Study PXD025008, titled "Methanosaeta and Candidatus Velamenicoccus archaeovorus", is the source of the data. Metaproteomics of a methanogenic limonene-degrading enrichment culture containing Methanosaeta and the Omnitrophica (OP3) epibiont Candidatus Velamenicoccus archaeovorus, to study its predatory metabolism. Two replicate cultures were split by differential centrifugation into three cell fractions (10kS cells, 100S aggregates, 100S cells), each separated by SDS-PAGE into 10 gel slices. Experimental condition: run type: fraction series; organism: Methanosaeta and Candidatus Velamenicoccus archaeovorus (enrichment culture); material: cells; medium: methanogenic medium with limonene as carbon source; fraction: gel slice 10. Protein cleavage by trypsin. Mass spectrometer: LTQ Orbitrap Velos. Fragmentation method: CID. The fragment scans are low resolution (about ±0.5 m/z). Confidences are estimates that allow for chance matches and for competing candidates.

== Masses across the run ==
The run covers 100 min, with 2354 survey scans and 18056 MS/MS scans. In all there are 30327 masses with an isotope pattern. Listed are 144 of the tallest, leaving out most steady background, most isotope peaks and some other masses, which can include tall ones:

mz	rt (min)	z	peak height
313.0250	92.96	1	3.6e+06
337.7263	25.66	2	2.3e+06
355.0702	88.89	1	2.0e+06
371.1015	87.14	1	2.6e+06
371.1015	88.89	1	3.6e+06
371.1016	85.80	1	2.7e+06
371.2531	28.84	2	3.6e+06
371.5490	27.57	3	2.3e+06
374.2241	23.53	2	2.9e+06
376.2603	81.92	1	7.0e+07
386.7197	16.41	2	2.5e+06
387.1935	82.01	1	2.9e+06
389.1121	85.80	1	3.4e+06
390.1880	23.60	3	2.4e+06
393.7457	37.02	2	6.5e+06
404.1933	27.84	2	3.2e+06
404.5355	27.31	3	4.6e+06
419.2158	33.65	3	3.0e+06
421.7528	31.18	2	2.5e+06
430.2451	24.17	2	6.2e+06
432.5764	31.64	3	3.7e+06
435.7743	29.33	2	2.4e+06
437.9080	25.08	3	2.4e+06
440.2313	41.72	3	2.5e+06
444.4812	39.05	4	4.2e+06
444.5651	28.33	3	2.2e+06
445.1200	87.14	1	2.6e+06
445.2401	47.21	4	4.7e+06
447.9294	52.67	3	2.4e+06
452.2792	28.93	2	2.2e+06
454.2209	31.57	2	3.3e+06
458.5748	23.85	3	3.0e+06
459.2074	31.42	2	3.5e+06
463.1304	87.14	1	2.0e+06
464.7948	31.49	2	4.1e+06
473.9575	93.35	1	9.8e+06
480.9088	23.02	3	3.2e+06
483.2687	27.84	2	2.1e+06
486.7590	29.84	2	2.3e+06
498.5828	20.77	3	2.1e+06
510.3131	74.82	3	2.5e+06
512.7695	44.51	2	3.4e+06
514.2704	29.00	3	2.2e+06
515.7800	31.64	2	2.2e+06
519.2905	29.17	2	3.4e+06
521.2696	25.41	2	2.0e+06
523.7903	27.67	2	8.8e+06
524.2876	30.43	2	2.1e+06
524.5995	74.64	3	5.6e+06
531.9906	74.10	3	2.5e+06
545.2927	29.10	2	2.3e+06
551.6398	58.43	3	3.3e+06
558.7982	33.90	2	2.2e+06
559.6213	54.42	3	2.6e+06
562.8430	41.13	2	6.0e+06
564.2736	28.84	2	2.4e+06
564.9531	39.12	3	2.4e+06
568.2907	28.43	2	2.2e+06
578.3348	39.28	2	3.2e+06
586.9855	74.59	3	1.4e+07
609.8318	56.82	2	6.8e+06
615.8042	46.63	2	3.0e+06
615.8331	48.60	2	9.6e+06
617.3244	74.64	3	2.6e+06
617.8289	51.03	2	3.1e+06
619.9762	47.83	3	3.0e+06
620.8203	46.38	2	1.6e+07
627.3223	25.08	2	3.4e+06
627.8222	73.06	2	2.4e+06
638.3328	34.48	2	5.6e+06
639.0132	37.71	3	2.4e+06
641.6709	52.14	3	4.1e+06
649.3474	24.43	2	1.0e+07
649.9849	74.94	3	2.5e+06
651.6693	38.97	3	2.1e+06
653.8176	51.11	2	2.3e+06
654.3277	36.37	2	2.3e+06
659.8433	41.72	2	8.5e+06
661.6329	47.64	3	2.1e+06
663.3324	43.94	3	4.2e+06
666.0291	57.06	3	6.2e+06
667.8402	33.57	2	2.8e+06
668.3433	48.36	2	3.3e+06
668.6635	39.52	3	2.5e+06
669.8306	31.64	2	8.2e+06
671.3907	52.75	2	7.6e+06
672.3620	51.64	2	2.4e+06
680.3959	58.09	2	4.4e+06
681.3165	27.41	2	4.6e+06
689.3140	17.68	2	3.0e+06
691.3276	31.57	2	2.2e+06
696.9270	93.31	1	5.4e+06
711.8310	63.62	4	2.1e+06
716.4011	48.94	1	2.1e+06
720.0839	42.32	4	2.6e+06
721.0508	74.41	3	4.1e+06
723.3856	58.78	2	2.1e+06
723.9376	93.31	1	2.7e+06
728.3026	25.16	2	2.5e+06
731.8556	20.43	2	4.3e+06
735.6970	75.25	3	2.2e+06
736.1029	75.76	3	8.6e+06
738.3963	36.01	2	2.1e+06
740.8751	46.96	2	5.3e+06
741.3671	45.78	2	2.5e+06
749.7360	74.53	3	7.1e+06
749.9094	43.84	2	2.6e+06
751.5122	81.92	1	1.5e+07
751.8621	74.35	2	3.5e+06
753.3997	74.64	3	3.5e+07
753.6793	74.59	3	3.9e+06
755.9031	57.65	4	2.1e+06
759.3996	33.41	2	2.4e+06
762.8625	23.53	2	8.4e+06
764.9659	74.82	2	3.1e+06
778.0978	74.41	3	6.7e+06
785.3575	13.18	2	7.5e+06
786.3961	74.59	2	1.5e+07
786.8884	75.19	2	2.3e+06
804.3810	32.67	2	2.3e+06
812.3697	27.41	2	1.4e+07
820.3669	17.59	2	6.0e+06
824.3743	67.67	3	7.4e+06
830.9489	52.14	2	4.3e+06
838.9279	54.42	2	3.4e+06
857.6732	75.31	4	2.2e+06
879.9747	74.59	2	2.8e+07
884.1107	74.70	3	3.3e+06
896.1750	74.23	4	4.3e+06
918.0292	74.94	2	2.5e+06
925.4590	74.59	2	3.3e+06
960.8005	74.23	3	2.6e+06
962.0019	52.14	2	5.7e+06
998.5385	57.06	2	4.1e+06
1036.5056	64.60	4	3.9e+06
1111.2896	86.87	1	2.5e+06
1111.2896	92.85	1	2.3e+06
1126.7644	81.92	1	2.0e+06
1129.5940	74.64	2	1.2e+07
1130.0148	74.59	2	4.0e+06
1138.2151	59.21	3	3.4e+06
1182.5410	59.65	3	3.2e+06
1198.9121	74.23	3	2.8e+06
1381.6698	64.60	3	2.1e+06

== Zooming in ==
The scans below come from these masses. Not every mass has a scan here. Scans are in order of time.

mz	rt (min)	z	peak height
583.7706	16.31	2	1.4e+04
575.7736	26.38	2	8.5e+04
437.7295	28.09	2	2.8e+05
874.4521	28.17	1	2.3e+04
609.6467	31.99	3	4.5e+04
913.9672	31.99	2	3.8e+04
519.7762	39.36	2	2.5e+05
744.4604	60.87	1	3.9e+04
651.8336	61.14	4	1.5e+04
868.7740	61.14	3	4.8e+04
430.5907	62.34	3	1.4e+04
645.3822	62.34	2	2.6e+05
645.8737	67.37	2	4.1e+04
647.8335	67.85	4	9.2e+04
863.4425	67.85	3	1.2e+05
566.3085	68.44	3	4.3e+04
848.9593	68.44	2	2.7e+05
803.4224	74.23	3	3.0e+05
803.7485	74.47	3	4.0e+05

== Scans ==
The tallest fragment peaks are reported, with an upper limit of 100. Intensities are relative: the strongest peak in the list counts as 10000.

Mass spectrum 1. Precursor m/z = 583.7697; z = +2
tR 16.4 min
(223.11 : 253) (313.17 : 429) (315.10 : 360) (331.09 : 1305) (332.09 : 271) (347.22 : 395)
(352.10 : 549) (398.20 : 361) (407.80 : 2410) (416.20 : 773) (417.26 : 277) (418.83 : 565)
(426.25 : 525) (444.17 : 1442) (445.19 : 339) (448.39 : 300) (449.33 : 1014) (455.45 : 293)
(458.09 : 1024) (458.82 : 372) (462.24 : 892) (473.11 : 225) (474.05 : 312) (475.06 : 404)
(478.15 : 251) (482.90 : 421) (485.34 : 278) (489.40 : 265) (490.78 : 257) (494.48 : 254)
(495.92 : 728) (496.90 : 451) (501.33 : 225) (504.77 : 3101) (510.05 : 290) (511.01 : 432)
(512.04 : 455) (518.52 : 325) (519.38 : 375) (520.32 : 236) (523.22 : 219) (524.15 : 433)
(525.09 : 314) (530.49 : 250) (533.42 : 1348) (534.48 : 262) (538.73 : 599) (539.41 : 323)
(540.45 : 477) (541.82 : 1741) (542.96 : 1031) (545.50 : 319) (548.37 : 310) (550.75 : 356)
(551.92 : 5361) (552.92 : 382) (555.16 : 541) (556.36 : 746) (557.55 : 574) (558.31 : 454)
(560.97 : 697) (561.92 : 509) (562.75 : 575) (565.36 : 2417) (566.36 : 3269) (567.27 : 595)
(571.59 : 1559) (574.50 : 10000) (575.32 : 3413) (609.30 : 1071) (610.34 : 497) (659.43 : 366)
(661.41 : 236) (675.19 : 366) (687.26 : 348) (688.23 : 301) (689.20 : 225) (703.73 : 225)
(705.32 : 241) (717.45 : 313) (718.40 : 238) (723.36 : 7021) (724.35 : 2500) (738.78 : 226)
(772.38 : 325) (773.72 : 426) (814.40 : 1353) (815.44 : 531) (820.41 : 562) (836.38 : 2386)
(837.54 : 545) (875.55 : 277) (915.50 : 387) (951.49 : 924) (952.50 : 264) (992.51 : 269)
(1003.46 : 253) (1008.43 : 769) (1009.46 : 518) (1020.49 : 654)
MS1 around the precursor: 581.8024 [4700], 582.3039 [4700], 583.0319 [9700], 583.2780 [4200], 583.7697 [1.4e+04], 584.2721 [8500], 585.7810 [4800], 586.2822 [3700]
Annotated peaks:
m/z 313.17: b4-H2O
m/z 331.09: b4
m/z 347.22: y3
m/z 426.25: b5-H2O
m/z 444.17: b5
m/z 462.24: y4
m/z 504.77: y9++
m/z 533.42: y10++
m/z 574.50: precursor-H2O++
m/z 609.30: y5
m/z 610.34: y5 isotope
m/z 687.26: b7-H2O
m/z 723.36: y6
m/z 724.35: y6 isotope
m/z 836.38: y7
m/z 837.54: y7 isotope
m/z 951.49: y8
m/z 952.50: y8 isotope
m/z 1003.46: b10-NH3
m/z 1008.43: y9
m/z 1009.46: y9 isotope
m/z 1020.49: b10
Putative peptide: TGGDINM(ox)DTVK
Estimated confidence: 99%

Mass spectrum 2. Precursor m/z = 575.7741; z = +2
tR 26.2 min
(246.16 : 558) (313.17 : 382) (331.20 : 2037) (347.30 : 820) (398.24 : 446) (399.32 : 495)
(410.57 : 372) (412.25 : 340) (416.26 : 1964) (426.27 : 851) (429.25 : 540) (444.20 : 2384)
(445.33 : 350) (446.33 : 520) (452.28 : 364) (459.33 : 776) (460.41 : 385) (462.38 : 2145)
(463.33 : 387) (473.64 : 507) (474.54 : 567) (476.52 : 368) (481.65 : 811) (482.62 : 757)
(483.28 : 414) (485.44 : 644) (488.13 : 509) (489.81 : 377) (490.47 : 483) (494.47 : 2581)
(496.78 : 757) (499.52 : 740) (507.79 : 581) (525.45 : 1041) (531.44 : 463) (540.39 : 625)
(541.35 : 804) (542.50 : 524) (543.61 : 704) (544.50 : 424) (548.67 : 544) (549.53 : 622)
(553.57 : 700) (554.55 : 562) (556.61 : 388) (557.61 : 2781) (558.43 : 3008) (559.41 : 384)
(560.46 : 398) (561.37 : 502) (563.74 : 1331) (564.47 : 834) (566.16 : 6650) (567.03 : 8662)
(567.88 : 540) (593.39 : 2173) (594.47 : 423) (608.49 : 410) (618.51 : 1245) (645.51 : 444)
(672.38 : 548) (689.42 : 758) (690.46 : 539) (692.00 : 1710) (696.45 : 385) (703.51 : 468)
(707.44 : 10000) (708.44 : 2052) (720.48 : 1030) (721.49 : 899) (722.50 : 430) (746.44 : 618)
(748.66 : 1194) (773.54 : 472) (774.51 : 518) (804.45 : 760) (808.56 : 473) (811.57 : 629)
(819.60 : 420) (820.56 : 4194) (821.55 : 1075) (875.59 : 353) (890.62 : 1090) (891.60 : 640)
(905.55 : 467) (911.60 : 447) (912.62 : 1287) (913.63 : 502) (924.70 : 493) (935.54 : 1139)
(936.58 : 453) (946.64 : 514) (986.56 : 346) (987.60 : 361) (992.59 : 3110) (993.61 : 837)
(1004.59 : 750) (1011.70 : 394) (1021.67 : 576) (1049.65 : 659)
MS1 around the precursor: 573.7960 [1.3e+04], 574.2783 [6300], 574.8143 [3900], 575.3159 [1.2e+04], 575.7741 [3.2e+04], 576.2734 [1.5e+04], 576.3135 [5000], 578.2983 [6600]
Against scan 1, the neutral mass is about 15.99 Da lighter. Shared peaks include that scan's b4, b5, y3 and y4. Moved by the same mass: that scan's b10 to 1004.59, y5 to 593.39, y6 to 707.44, y7 to 820.56, y8 to 935.54.
Annotated peaks:
m/z 313.17: b4-H2O
m/z 331.20: b4
m/z 347.30: y3
m/z 416.26: a5
m/z 426.27: b5-H2O
m/z 444.20: b5
m/z 462.38: y4
m/z 463.33: y4 isotope
m/z 525.45: y10++
m/z 540.39: b6-H2O
m/z 541.35: b6-NH3
m/z 558.43: b6
m/z 559.41: b6 isotope
m/z 567.03: precursor-H2O++
m/z 593.39: y5
m/z 594.47: y5 isotope
m/z 672.38: b7-NH3
m/z 707.44: y6
m/z 708.44: y6 isotope
m/z 804.45: b8
m/z 820.56: y7
m/z 821.55: y7 isotope
m/z 905.55: b9
m/z 935.54: y8
m/z 936.58: y8 isotope
m/z 986.56: b10-H2O
m/z 992.59: y9
m/z 993.61: y9 isotope
m/z 1004.59: b10
m/z 1049.65: y10
Putative peptide: TGGDINMDTVK
Estimated confidence: 99%

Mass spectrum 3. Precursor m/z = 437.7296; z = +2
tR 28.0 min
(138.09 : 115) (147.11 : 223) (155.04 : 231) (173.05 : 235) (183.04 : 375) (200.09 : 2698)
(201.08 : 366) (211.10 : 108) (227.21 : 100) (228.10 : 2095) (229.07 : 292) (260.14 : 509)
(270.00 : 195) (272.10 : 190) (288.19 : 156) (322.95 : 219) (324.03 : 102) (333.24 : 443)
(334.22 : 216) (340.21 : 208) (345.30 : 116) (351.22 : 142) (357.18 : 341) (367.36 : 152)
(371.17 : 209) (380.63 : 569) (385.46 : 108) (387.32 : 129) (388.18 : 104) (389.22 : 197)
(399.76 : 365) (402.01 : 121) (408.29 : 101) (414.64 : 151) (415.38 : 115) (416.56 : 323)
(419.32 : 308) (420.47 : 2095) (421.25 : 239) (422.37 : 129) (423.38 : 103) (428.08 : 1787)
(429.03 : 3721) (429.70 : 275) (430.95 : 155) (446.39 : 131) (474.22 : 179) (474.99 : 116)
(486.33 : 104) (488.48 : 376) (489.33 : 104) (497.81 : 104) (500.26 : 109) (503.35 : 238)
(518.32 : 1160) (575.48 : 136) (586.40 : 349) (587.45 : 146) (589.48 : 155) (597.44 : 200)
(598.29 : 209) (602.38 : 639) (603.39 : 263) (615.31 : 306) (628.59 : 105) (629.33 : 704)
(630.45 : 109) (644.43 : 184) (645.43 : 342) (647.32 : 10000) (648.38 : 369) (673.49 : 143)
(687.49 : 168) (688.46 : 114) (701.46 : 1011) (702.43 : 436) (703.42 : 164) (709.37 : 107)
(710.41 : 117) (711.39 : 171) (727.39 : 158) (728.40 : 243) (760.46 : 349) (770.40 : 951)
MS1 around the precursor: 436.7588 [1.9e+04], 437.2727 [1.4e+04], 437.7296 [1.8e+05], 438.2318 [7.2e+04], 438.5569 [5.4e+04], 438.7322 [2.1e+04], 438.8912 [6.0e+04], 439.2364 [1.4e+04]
Annotated peaks:
m/z 147.11: y1
m/z 200.09: a2
m/z 228.10: b2
m/z 260.14: y2
m/z 340.21: b3-NH3
m/z 357.18: b3
m/z 429.03: precursor-H2O++
m/z 518.32: y4
m/z 598.29: b5-NH3
m/z 615.31: b5
m/z 629.33: y5-H2O
m/z 630.45: y5-H2O isotope
m/z 647.32: y5
m/z 648.38: y5 isotope
m/z 728.40: b6
m/z 760.46: y6
Putative peptide: NLEEELK
Estimated confidence: 99%

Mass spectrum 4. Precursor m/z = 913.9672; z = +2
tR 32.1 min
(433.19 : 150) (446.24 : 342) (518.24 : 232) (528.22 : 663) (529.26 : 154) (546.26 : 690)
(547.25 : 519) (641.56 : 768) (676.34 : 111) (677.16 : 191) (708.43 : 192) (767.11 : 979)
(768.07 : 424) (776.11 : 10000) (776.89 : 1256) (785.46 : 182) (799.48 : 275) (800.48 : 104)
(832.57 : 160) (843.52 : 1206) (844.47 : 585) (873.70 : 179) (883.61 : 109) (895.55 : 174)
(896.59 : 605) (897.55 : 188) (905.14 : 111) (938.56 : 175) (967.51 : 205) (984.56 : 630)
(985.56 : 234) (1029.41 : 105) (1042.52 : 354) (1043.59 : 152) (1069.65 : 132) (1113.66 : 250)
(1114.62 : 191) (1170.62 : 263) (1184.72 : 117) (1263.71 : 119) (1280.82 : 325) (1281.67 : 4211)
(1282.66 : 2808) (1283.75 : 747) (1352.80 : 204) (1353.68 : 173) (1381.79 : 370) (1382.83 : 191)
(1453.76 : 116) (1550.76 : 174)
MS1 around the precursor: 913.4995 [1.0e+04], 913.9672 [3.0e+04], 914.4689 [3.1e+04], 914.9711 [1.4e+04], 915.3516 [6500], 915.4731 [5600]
Annotated peaks:
m/z 446.24: y4
m/z 518.24: a5
m/z 528.22: b5-H2O
m/z 546.26: b5
m/z 641.56: y13++
m/z 767.11: y16-H2O++
m/z 776.11: y16++
m/z 843.52: y8
m/z 844.47: y8 isotope
m/z 967.51: b10-NH3
m/z 984.56: b10
m/z 985.56: b10 isotope
m/z 1042.52: y10
m/z 1043.59: y10 isotope
m/z 1113.66: y11
m/z 1114.62: y11 isotope
m/z 1280.82: b13
m/z 1281.67: y13
m/z 1282.66: y13 isotope
m/z 1352.80: y14
m/z 1353.68: y14 isotope
m/z 1381.79: b14
m/z 1382.83: b14 isotope
Putative peptide: YLPTAPAAQAPAQTPDSK
Estimated confidence: 99%

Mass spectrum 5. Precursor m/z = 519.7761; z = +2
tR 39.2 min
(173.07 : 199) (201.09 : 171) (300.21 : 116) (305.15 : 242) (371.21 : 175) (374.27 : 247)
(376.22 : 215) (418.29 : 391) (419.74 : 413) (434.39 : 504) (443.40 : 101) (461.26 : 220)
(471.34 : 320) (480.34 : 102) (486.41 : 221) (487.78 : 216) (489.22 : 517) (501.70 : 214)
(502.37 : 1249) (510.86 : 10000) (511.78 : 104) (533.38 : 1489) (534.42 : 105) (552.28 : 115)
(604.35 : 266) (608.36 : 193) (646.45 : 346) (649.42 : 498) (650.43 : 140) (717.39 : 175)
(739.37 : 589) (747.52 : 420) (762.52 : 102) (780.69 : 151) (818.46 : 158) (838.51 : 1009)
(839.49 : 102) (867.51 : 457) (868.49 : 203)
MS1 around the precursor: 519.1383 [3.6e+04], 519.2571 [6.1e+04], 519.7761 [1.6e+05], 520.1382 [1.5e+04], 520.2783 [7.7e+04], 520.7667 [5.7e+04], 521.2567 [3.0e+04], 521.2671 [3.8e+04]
Annotated peaks:
m/z 305.15: y3
m/z 374.27: y7++
m/z 376.22: b3-NH3
m/z 418.29: y4
m/z 489.22: b4-NH3
m/z 510.86: precursor-H2O++
m/z 533.38: y5
m/z 534.42: y5 isotope
m/z 604.35: b5-NH3
m/z 646.45: y6
m/z 747.52: y7
Putative peptide: QYTIDLTGK
Estimated confidence: 99%

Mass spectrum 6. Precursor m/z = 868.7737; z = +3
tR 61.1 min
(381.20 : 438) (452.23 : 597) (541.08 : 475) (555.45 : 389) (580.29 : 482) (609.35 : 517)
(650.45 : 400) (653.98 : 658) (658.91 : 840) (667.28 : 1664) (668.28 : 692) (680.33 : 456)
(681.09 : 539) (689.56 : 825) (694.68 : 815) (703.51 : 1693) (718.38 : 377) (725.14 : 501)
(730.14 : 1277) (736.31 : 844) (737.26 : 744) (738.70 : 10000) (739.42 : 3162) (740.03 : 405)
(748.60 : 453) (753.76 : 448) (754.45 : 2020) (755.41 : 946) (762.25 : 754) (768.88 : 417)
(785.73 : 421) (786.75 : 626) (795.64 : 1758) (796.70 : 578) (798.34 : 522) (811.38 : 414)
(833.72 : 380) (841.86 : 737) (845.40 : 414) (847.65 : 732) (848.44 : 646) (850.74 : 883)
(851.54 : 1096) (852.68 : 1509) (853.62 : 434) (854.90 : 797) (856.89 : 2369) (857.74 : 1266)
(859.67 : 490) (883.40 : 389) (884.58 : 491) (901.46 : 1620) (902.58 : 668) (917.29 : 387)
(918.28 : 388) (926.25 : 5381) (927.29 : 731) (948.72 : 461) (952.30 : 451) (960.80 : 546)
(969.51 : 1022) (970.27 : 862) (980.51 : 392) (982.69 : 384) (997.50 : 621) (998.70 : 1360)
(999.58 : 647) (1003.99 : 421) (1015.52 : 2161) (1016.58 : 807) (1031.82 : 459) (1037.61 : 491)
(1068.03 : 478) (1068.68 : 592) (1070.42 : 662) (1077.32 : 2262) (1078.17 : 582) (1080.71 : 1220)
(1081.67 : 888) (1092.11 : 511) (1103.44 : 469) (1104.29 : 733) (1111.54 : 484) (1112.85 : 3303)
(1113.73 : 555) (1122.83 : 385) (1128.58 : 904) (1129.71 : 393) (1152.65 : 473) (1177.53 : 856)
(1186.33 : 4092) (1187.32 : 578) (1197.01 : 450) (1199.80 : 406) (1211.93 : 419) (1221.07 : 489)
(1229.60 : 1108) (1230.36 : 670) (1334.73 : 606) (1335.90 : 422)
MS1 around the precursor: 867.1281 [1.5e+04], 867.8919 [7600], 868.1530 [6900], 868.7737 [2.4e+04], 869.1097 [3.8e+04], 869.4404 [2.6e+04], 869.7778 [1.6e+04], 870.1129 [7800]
Annotated peaks:
m/z 381.20: y3
m/z 452.23: y4
m/z 580.29: y5
m/z 658.91: b13-H2O++
m/z 667.28: y6
m/z 668.28: y6 isotope
m/z 703.51: b14++
m/z 730.14: b15-H2O++
m/z 736.31: y14++ or y7-H2O
m/z 738.70: b15++
m/z 754.45: y7
m/z 755.41: y7 isotope
m/z 795.64: b16++
m/z 852.68: b17++
m/z 883.40: y8-H2O
m/z 901.46: y8
m/z 902.58: y8 isotope
m/z 926.25: b18++
m/z 969.51: b19++
m/z 997.50: y9-H2O
m/z 1015.52: y9
m/z 1016.58: y9 isotope
m/z 1077.32: b21++
m/z 1111.54: y10-NH3
m/z 1112.85: b22++
m/z 1128.58: y10
m/z 1129.71: y10 isotope
m/z 1186.33: b23++
m/z 1229.60: b24++
m/z 1334.73: b13
m/z 1335.90: b13 isotope
Putative peptide: VLASGNLEHNVTVAALNFSSQAM(ox)SK
Estimated confidence: 99%

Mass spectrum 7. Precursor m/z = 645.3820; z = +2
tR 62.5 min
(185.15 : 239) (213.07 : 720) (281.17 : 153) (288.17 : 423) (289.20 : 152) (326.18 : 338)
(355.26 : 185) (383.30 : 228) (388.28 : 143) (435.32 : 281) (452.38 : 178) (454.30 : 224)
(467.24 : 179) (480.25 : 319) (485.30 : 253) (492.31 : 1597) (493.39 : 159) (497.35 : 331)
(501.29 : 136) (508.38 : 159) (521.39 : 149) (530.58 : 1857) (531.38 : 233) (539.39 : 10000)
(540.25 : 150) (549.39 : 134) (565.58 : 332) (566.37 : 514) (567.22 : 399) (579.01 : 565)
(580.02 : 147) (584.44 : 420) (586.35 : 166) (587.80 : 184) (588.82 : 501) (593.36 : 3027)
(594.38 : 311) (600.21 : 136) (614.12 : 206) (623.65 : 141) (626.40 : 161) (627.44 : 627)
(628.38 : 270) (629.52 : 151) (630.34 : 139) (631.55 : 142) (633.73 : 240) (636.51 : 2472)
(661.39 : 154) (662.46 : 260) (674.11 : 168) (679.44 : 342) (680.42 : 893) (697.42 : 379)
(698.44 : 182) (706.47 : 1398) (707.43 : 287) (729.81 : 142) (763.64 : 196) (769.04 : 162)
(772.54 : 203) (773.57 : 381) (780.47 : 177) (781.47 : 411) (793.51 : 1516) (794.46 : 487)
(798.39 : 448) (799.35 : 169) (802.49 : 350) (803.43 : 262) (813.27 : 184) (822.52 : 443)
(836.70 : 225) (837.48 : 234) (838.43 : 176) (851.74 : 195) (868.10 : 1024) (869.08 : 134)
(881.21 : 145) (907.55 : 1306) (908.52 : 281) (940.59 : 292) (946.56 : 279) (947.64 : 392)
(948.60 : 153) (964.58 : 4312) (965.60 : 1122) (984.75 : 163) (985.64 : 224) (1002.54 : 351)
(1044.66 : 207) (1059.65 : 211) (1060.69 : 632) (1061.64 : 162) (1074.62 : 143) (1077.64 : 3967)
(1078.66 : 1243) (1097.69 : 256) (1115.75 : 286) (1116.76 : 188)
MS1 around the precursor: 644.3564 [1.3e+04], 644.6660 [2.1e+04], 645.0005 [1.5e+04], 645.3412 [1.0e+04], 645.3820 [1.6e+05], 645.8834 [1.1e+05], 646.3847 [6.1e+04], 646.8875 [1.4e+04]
Annotated peaks:
m/z 185.15: a2
m/z 288.17: y2
m/z 326.18: b3
m/z 383.30: b4
m/z 435.32: y3
m/z 454.30: y8++
m/z 480.25: b5-NH3
m/z 492.31: y4
m/z 493.39: y4 isotope
m/z 497.35: b5
m/z 530.58: y10-H2O++
m/z 539.39: y10++
m/z 566.37: b6-H2O
m/z 584.44: b6
m/z 588.82: y11++
m/z 593.36: y5
m/z 594.38: y5 isotope
m/z 636.51: precursor-H2O++
m/z 679.44: b7-H2O
m/z 680.42: b7-NH3
m/z 697.42: b7
m/z 698.44: b7 isotope
m/z 706.47: y6
m/z 707.43: y6 isotope
m/z 781.47: b8-NH3
m/z 793.51: y7
m/z 794.46: y7 isotope
m/z 837.48: b9-H2O
m/z 907.55: y8
m/z 908.52: y8 isotope
m/z 946.56: y9-H2O
m/z 964.58: y9
m/z 965.60: y9 isotope
m/z 985.64: b10-NH3
m/z 1002.54: b10
m/z 1059.65: y10-H2O
m/z 1060.69: y10-NH3
m/z 1061.64: y10-NH3 isotope
m/z 1077.64: y10
m/z 1078.66: y10 isotope
m/z 1097.69: b11-H2O
m/z 1115.75: b11
m/z 1116.76: b11 isotope
Putative peptide: LVIGNSITGFLR
Estimated confidence: 99%

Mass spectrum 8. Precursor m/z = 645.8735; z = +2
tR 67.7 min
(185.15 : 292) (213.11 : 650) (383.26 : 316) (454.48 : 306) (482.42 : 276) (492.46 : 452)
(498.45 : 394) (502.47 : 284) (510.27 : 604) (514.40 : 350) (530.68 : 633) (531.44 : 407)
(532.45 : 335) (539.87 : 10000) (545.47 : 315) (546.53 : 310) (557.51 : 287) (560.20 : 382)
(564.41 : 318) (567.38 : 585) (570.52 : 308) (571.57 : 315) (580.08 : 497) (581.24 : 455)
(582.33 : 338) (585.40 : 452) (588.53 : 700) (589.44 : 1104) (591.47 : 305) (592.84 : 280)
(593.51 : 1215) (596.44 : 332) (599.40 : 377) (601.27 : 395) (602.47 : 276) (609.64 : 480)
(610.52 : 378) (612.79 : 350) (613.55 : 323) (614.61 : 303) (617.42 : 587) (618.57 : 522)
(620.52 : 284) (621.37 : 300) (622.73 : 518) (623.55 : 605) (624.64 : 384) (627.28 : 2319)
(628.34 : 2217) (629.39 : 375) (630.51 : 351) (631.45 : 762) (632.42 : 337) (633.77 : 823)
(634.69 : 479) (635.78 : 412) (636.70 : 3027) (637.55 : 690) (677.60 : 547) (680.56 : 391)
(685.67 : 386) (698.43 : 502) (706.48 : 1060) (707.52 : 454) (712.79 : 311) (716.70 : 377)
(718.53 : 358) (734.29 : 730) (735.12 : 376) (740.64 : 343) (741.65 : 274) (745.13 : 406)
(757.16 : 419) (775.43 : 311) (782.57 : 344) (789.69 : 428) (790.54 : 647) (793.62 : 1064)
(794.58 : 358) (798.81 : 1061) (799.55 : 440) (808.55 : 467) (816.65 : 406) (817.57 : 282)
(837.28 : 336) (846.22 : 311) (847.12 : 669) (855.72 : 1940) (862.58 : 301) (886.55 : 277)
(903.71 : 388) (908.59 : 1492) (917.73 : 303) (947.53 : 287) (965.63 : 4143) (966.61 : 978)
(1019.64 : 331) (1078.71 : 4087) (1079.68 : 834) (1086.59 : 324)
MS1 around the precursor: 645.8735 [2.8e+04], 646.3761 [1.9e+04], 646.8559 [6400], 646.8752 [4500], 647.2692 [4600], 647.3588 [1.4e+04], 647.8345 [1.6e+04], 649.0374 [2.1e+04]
Compared with scan 7, this peptide measures about 0.98 Da heavier. The peaks in common include scan 7's y4, y5, y6, y7 and y10++.
Annotated peaks:
m/z 492.46: y4
m/z 498.45: b5
m/z 539.87: y10++
m/z 567.38: b6-H2O
m/z 585.40: b6
m/z 589.44: y11++
m/z 593.51: y5
m/z 636.70: precursor-H2O++
m/z 680.56: b7-H2O
m/z 698.43: b7
m/z 706.48: y6
m/z 707.52: y6 isotope
m/z 782.57: b8-NH3
m/z 793.62: y7
m/z 794.58: y7 isotope
m/z 799.55: b8
m/z 908.59: y8
m/z 965.63: y9
m/z 966.61: y9 isotope
m/z 1078.71: y10
m/z 1079.68: y10 isotope
Putative peptide: LVIGN(deam)SITGFLR
Estimated confidence: 99%

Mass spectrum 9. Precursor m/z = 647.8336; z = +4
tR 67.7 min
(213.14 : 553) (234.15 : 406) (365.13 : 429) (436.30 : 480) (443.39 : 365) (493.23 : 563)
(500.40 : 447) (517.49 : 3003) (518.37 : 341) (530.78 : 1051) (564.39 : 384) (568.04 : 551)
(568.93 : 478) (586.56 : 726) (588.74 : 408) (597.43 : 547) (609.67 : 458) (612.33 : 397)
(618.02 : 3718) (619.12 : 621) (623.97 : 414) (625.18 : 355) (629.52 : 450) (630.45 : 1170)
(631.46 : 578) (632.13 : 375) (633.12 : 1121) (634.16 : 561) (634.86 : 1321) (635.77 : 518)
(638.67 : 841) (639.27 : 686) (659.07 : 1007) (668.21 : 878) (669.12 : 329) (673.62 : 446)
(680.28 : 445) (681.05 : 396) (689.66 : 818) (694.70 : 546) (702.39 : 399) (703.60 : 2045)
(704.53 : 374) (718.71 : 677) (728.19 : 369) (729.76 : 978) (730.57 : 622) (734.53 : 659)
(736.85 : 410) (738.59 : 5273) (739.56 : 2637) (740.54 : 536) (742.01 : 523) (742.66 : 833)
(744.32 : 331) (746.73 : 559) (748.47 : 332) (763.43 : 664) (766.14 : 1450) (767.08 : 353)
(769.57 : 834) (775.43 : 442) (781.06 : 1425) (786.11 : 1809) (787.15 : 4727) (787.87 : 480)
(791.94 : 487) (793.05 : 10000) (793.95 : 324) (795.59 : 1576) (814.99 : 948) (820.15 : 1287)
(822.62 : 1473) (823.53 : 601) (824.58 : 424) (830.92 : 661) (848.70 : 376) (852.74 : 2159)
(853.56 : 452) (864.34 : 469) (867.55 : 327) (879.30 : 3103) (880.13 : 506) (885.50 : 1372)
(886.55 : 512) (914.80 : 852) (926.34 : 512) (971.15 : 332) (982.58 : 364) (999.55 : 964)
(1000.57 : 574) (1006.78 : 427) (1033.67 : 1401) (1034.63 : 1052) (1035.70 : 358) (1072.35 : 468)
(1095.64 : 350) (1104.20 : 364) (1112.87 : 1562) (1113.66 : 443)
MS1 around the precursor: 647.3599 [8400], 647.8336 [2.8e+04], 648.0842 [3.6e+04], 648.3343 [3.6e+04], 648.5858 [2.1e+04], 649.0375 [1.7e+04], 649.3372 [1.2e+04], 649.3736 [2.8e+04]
Against scan 6, this peptide measures about 15.99 Da lighter. The peaks in common include that scan's b14++, b16++ and b17++. Shifted by that mass: that scan's y4 to 436.30, y5 to 564.39, y7 to 738.59, y8 to 885.50, y9 to 999.55.
Annotated peaks:
m/z 436.30: y4
m/z 564.39: y5
m/z 638.67: b7-NH3
m/z 659.07: b13-H2O++
m/z 668.21: b13++
m/z 703.60: b14++
m/z 738.59: y7
m/z 739.56: y7 isotope
m/z 793.05: y23+++
m/z 795.59: b16++
m/z 852.74: b17++
m/z 885.50: y8
m/z 886.55: y8 isotope
m/z 999.55: y9
m/z 1000.57: y9 isotope
m/z 1112.87: b22++ or y10
Putative peptide: VLASGNLEHNVTVAALNFSSQAMSK
Estimated confidence: 99%

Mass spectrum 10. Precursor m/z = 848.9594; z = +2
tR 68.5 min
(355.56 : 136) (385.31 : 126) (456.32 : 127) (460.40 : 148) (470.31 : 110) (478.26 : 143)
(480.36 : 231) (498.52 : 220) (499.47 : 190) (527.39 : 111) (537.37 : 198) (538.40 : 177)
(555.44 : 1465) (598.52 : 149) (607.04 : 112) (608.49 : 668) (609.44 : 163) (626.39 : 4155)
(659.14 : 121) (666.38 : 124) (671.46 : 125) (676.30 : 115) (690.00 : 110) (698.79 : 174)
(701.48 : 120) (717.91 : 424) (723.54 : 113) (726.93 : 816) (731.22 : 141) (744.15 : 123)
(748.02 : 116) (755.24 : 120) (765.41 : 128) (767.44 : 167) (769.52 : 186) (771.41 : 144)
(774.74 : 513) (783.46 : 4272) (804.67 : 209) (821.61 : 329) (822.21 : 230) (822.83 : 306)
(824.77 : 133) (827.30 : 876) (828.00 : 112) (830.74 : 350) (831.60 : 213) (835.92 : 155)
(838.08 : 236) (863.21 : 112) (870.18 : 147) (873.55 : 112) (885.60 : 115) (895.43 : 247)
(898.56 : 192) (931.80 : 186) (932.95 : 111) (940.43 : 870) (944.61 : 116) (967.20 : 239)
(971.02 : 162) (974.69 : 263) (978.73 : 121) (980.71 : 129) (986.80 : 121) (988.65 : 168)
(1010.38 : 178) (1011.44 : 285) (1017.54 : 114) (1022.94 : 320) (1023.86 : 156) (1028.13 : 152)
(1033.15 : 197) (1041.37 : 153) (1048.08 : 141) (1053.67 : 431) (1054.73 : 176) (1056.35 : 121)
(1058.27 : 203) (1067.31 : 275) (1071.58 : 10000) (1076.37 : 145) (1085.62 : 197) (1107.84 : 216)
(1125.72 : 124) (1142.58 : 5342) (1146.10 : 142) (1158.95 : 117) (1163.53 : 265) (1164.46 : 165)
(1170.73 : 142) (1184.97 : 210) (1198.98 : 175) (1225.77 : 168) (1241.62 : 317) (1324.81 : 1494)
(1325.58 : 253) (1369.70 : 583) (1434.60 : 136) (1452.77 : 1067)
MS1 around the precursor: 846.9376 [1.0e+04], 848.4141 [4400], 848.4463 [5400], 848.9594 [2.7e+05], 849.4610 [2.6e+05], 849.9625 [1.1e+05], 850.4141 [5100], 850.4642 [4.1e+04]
Annotated peaks:
m/z 555.44: b5
m/z 608.49: b6-H2O
m/z 626.39: b6
m/z 895.43: b9
m/z 1053.67: y10-H2O
m/z 1054.73: y10-H2O isotope
m/z 1071.58: y10
m/z 1142.58: y11
m/z 1241.62: y12
m/z 1324.81: b13
m/z 1369.70: y13
m/z 1452.77: b14
Putative peptide: TLLQVAPGDDTNVQIL
Estimated confidence: 99%

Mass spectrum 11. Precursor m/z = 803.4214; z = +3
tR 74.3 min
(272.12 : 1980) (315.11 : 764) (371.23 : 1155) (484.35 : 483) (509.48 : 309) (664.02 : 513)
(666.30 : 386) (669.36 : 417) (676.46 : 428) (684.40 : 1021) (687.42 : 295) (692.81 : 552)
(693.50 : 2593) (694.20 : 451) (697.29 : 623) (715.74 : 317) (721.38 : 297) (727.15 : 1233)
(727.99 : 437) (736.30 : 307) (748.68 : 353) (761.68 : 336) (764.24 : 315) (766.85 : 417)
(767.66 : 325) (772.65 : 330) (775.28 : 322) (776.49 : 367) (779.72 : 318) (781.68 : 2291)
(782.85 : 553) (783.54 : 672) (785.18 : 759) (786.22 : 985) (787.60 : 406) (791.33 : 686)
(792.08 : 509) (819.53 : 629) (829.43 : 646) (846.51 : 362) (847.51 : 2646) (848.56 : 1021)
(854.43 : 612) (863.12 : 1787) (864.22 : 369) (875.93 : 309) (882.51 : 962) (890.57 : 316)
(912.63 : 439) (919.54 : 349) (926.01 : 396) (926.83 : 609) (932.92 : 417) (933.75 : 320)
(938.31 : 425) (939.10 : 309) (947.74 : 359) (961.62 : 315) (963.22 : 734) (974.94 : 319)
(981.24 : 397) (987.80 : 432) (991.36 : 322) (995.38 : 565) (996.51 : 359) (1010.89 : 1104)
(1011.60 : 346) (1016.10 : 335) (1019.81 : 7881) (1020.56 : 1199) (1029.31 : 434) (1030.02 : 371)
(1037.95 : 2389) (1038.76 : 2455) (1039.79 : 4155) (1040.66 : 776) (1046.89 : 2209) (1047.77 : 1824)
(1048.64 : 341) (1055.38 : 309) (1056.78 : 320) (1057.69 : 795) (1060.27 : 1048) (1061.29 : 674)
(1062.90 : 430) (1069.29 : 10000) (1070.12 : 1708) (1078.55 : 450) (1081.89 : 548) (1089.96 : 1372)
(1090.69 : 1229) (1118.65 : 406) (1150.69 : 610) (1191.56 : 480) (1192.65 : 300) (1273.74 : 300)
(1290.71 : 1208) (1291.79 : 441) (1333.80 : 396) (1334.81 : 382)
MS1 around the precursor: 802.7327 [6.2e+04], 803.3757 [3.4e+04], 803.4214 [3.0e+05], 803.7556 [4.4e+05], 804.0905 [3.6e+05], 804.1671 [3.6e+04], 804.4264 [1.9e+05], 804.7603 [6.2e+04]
Annotated peaks:
m/z 272.12: y2
m/z 371.23: y3
m/z 484.35: y4
m/z 669.36: y6
m/z 676.46: y11++
m/z 684.40: b7
m/z 781.68: y13++
m/z 783.54: y7
m/z 847.51: b8
m/z 848.56: b8 isotope
m/z 863.12: y14++
m/z 912.63: y8
m/z 919.54: y15++
m/z 1019.81: b18++
m/z 1060.27: b19-H2O++
m/z 1069.29: b19++
Putative peptide: LAVETGLYPIFEYENGQLVPR
Estimated confidence: 99%

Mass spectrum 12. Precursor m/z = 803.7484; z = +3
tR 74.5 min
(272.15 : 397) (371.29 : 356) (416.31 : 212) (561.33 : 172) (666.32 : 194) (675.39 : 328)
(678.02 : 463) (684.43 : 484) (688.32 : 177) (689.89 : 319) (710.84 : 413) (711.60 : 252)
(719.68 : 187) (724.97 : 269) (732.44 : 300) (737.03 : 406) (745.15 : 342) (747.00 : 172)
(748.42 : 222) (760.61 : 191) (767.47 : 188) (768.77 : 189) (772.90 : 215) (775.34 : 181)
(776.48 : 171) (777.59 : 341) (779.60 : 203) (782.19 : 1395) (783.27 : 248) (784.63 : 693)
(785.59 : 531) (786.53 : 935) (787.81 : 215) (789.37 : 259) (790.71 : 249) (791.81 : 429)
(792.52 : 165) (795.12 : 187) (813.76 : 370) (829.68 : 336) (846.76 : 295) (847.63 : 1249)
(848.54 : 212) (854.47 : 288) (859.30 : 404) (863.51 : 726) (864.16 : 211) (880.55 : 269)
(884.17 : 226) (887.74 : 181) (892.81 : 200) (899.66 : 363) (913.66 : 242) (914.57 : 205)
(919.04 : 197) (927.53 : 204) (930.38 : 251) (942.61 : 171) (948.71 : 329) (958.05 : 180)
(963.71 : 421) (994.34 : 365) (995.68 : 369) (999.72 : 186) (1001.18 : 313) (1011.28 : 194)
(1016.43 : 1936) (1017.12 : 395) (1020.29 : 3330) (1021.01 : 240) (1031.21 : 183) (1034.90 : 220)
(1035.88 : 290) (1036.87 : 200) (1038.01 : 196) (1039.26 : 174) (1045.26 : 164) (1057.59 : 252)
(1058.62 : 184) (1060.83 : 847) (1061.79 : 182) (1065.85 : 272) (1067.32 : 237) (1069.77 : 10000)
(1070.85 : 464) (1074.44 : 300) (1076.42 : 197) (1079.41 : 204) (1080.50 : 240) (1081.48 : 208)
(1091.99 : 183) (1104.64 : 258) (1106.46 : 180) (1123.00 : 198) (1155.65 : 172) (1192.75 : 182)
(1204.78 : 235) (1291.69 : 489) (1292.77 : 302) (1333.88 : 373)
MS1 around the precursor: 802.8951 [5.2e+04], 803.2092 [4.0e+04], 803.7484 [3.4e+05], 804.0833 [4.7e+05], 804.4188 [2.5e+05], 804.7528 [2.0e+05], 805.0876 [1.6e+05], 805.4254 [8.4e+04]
Against scan 11, the neutral mass is about 0.98 Da heavier. Recurring here: scan 11's b7, b8, b18++, b19++ and y3.
Annotated peaks:
m/z 371.29: y3
m/z 684.43: b7
m/z 782.19: y13++
m/z 784.63: y7
m/z 829.68: b8-H2O
m/z 847.63: b8
m/z 848.54: b8 isotope
m/z 913.66: y8
m/z 948.71: y16++
m/z 1020.29: b18++
m/z 1057.59: b10
m/z 1058.62: b10 isotope
m/z 1060.83: b19-H2O++
m/z 1069.77: b19++
m/z 1204.78: b11
m/z 1333.88: b12
Putative peptide: LAVETGLYPIFEYEN(deam)GQLVPR
Estimated confidence: 95%

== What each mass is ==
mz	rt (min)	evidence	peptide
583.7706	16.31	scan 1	TGGDINM(ox)DTVK
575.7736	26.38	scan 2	TGGDINMDTVK
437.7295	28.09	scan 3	NLEEELK
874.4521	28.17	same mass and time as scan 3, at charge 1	NLEEELK
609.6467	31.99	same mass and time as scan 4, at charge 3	YLPTAPAAQAPAQTPDSK
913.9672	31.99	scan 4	YLPTAPAAQAPAQTPDSK
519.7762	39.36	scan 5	QYTIDLTGK
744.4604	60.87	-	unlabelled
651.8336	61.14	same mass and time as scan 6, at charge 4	VLASGNLEHNVTVAALNFSSQAM(ox)SK
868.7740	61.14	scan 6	VLASGNLEHNVTVAALNFSSQAM(ox)SK
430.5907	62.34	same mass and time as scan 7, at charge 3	LVIGNSITGFLR
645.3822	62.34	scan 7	LVIGNSITGFLR
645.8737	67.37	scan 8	LVIGN(deam)SITGFLR
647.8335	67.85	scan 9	VLASGNLEHNVTVAALNFSSQAMSK
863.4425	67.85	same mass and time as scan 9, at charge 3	VLASGNLEHNVTVAALNFSSQAMSK
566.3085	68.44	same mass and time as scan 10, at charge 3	TLLQVAPGDDTNVQIL
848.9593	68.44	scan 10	TLLQVAPGDDTNVQIL
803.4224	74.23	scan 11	LAVETGLYPIFEYENGQLVPR
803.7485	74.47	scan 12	LAVETGLYPIFEYEN(deam)GQLVPR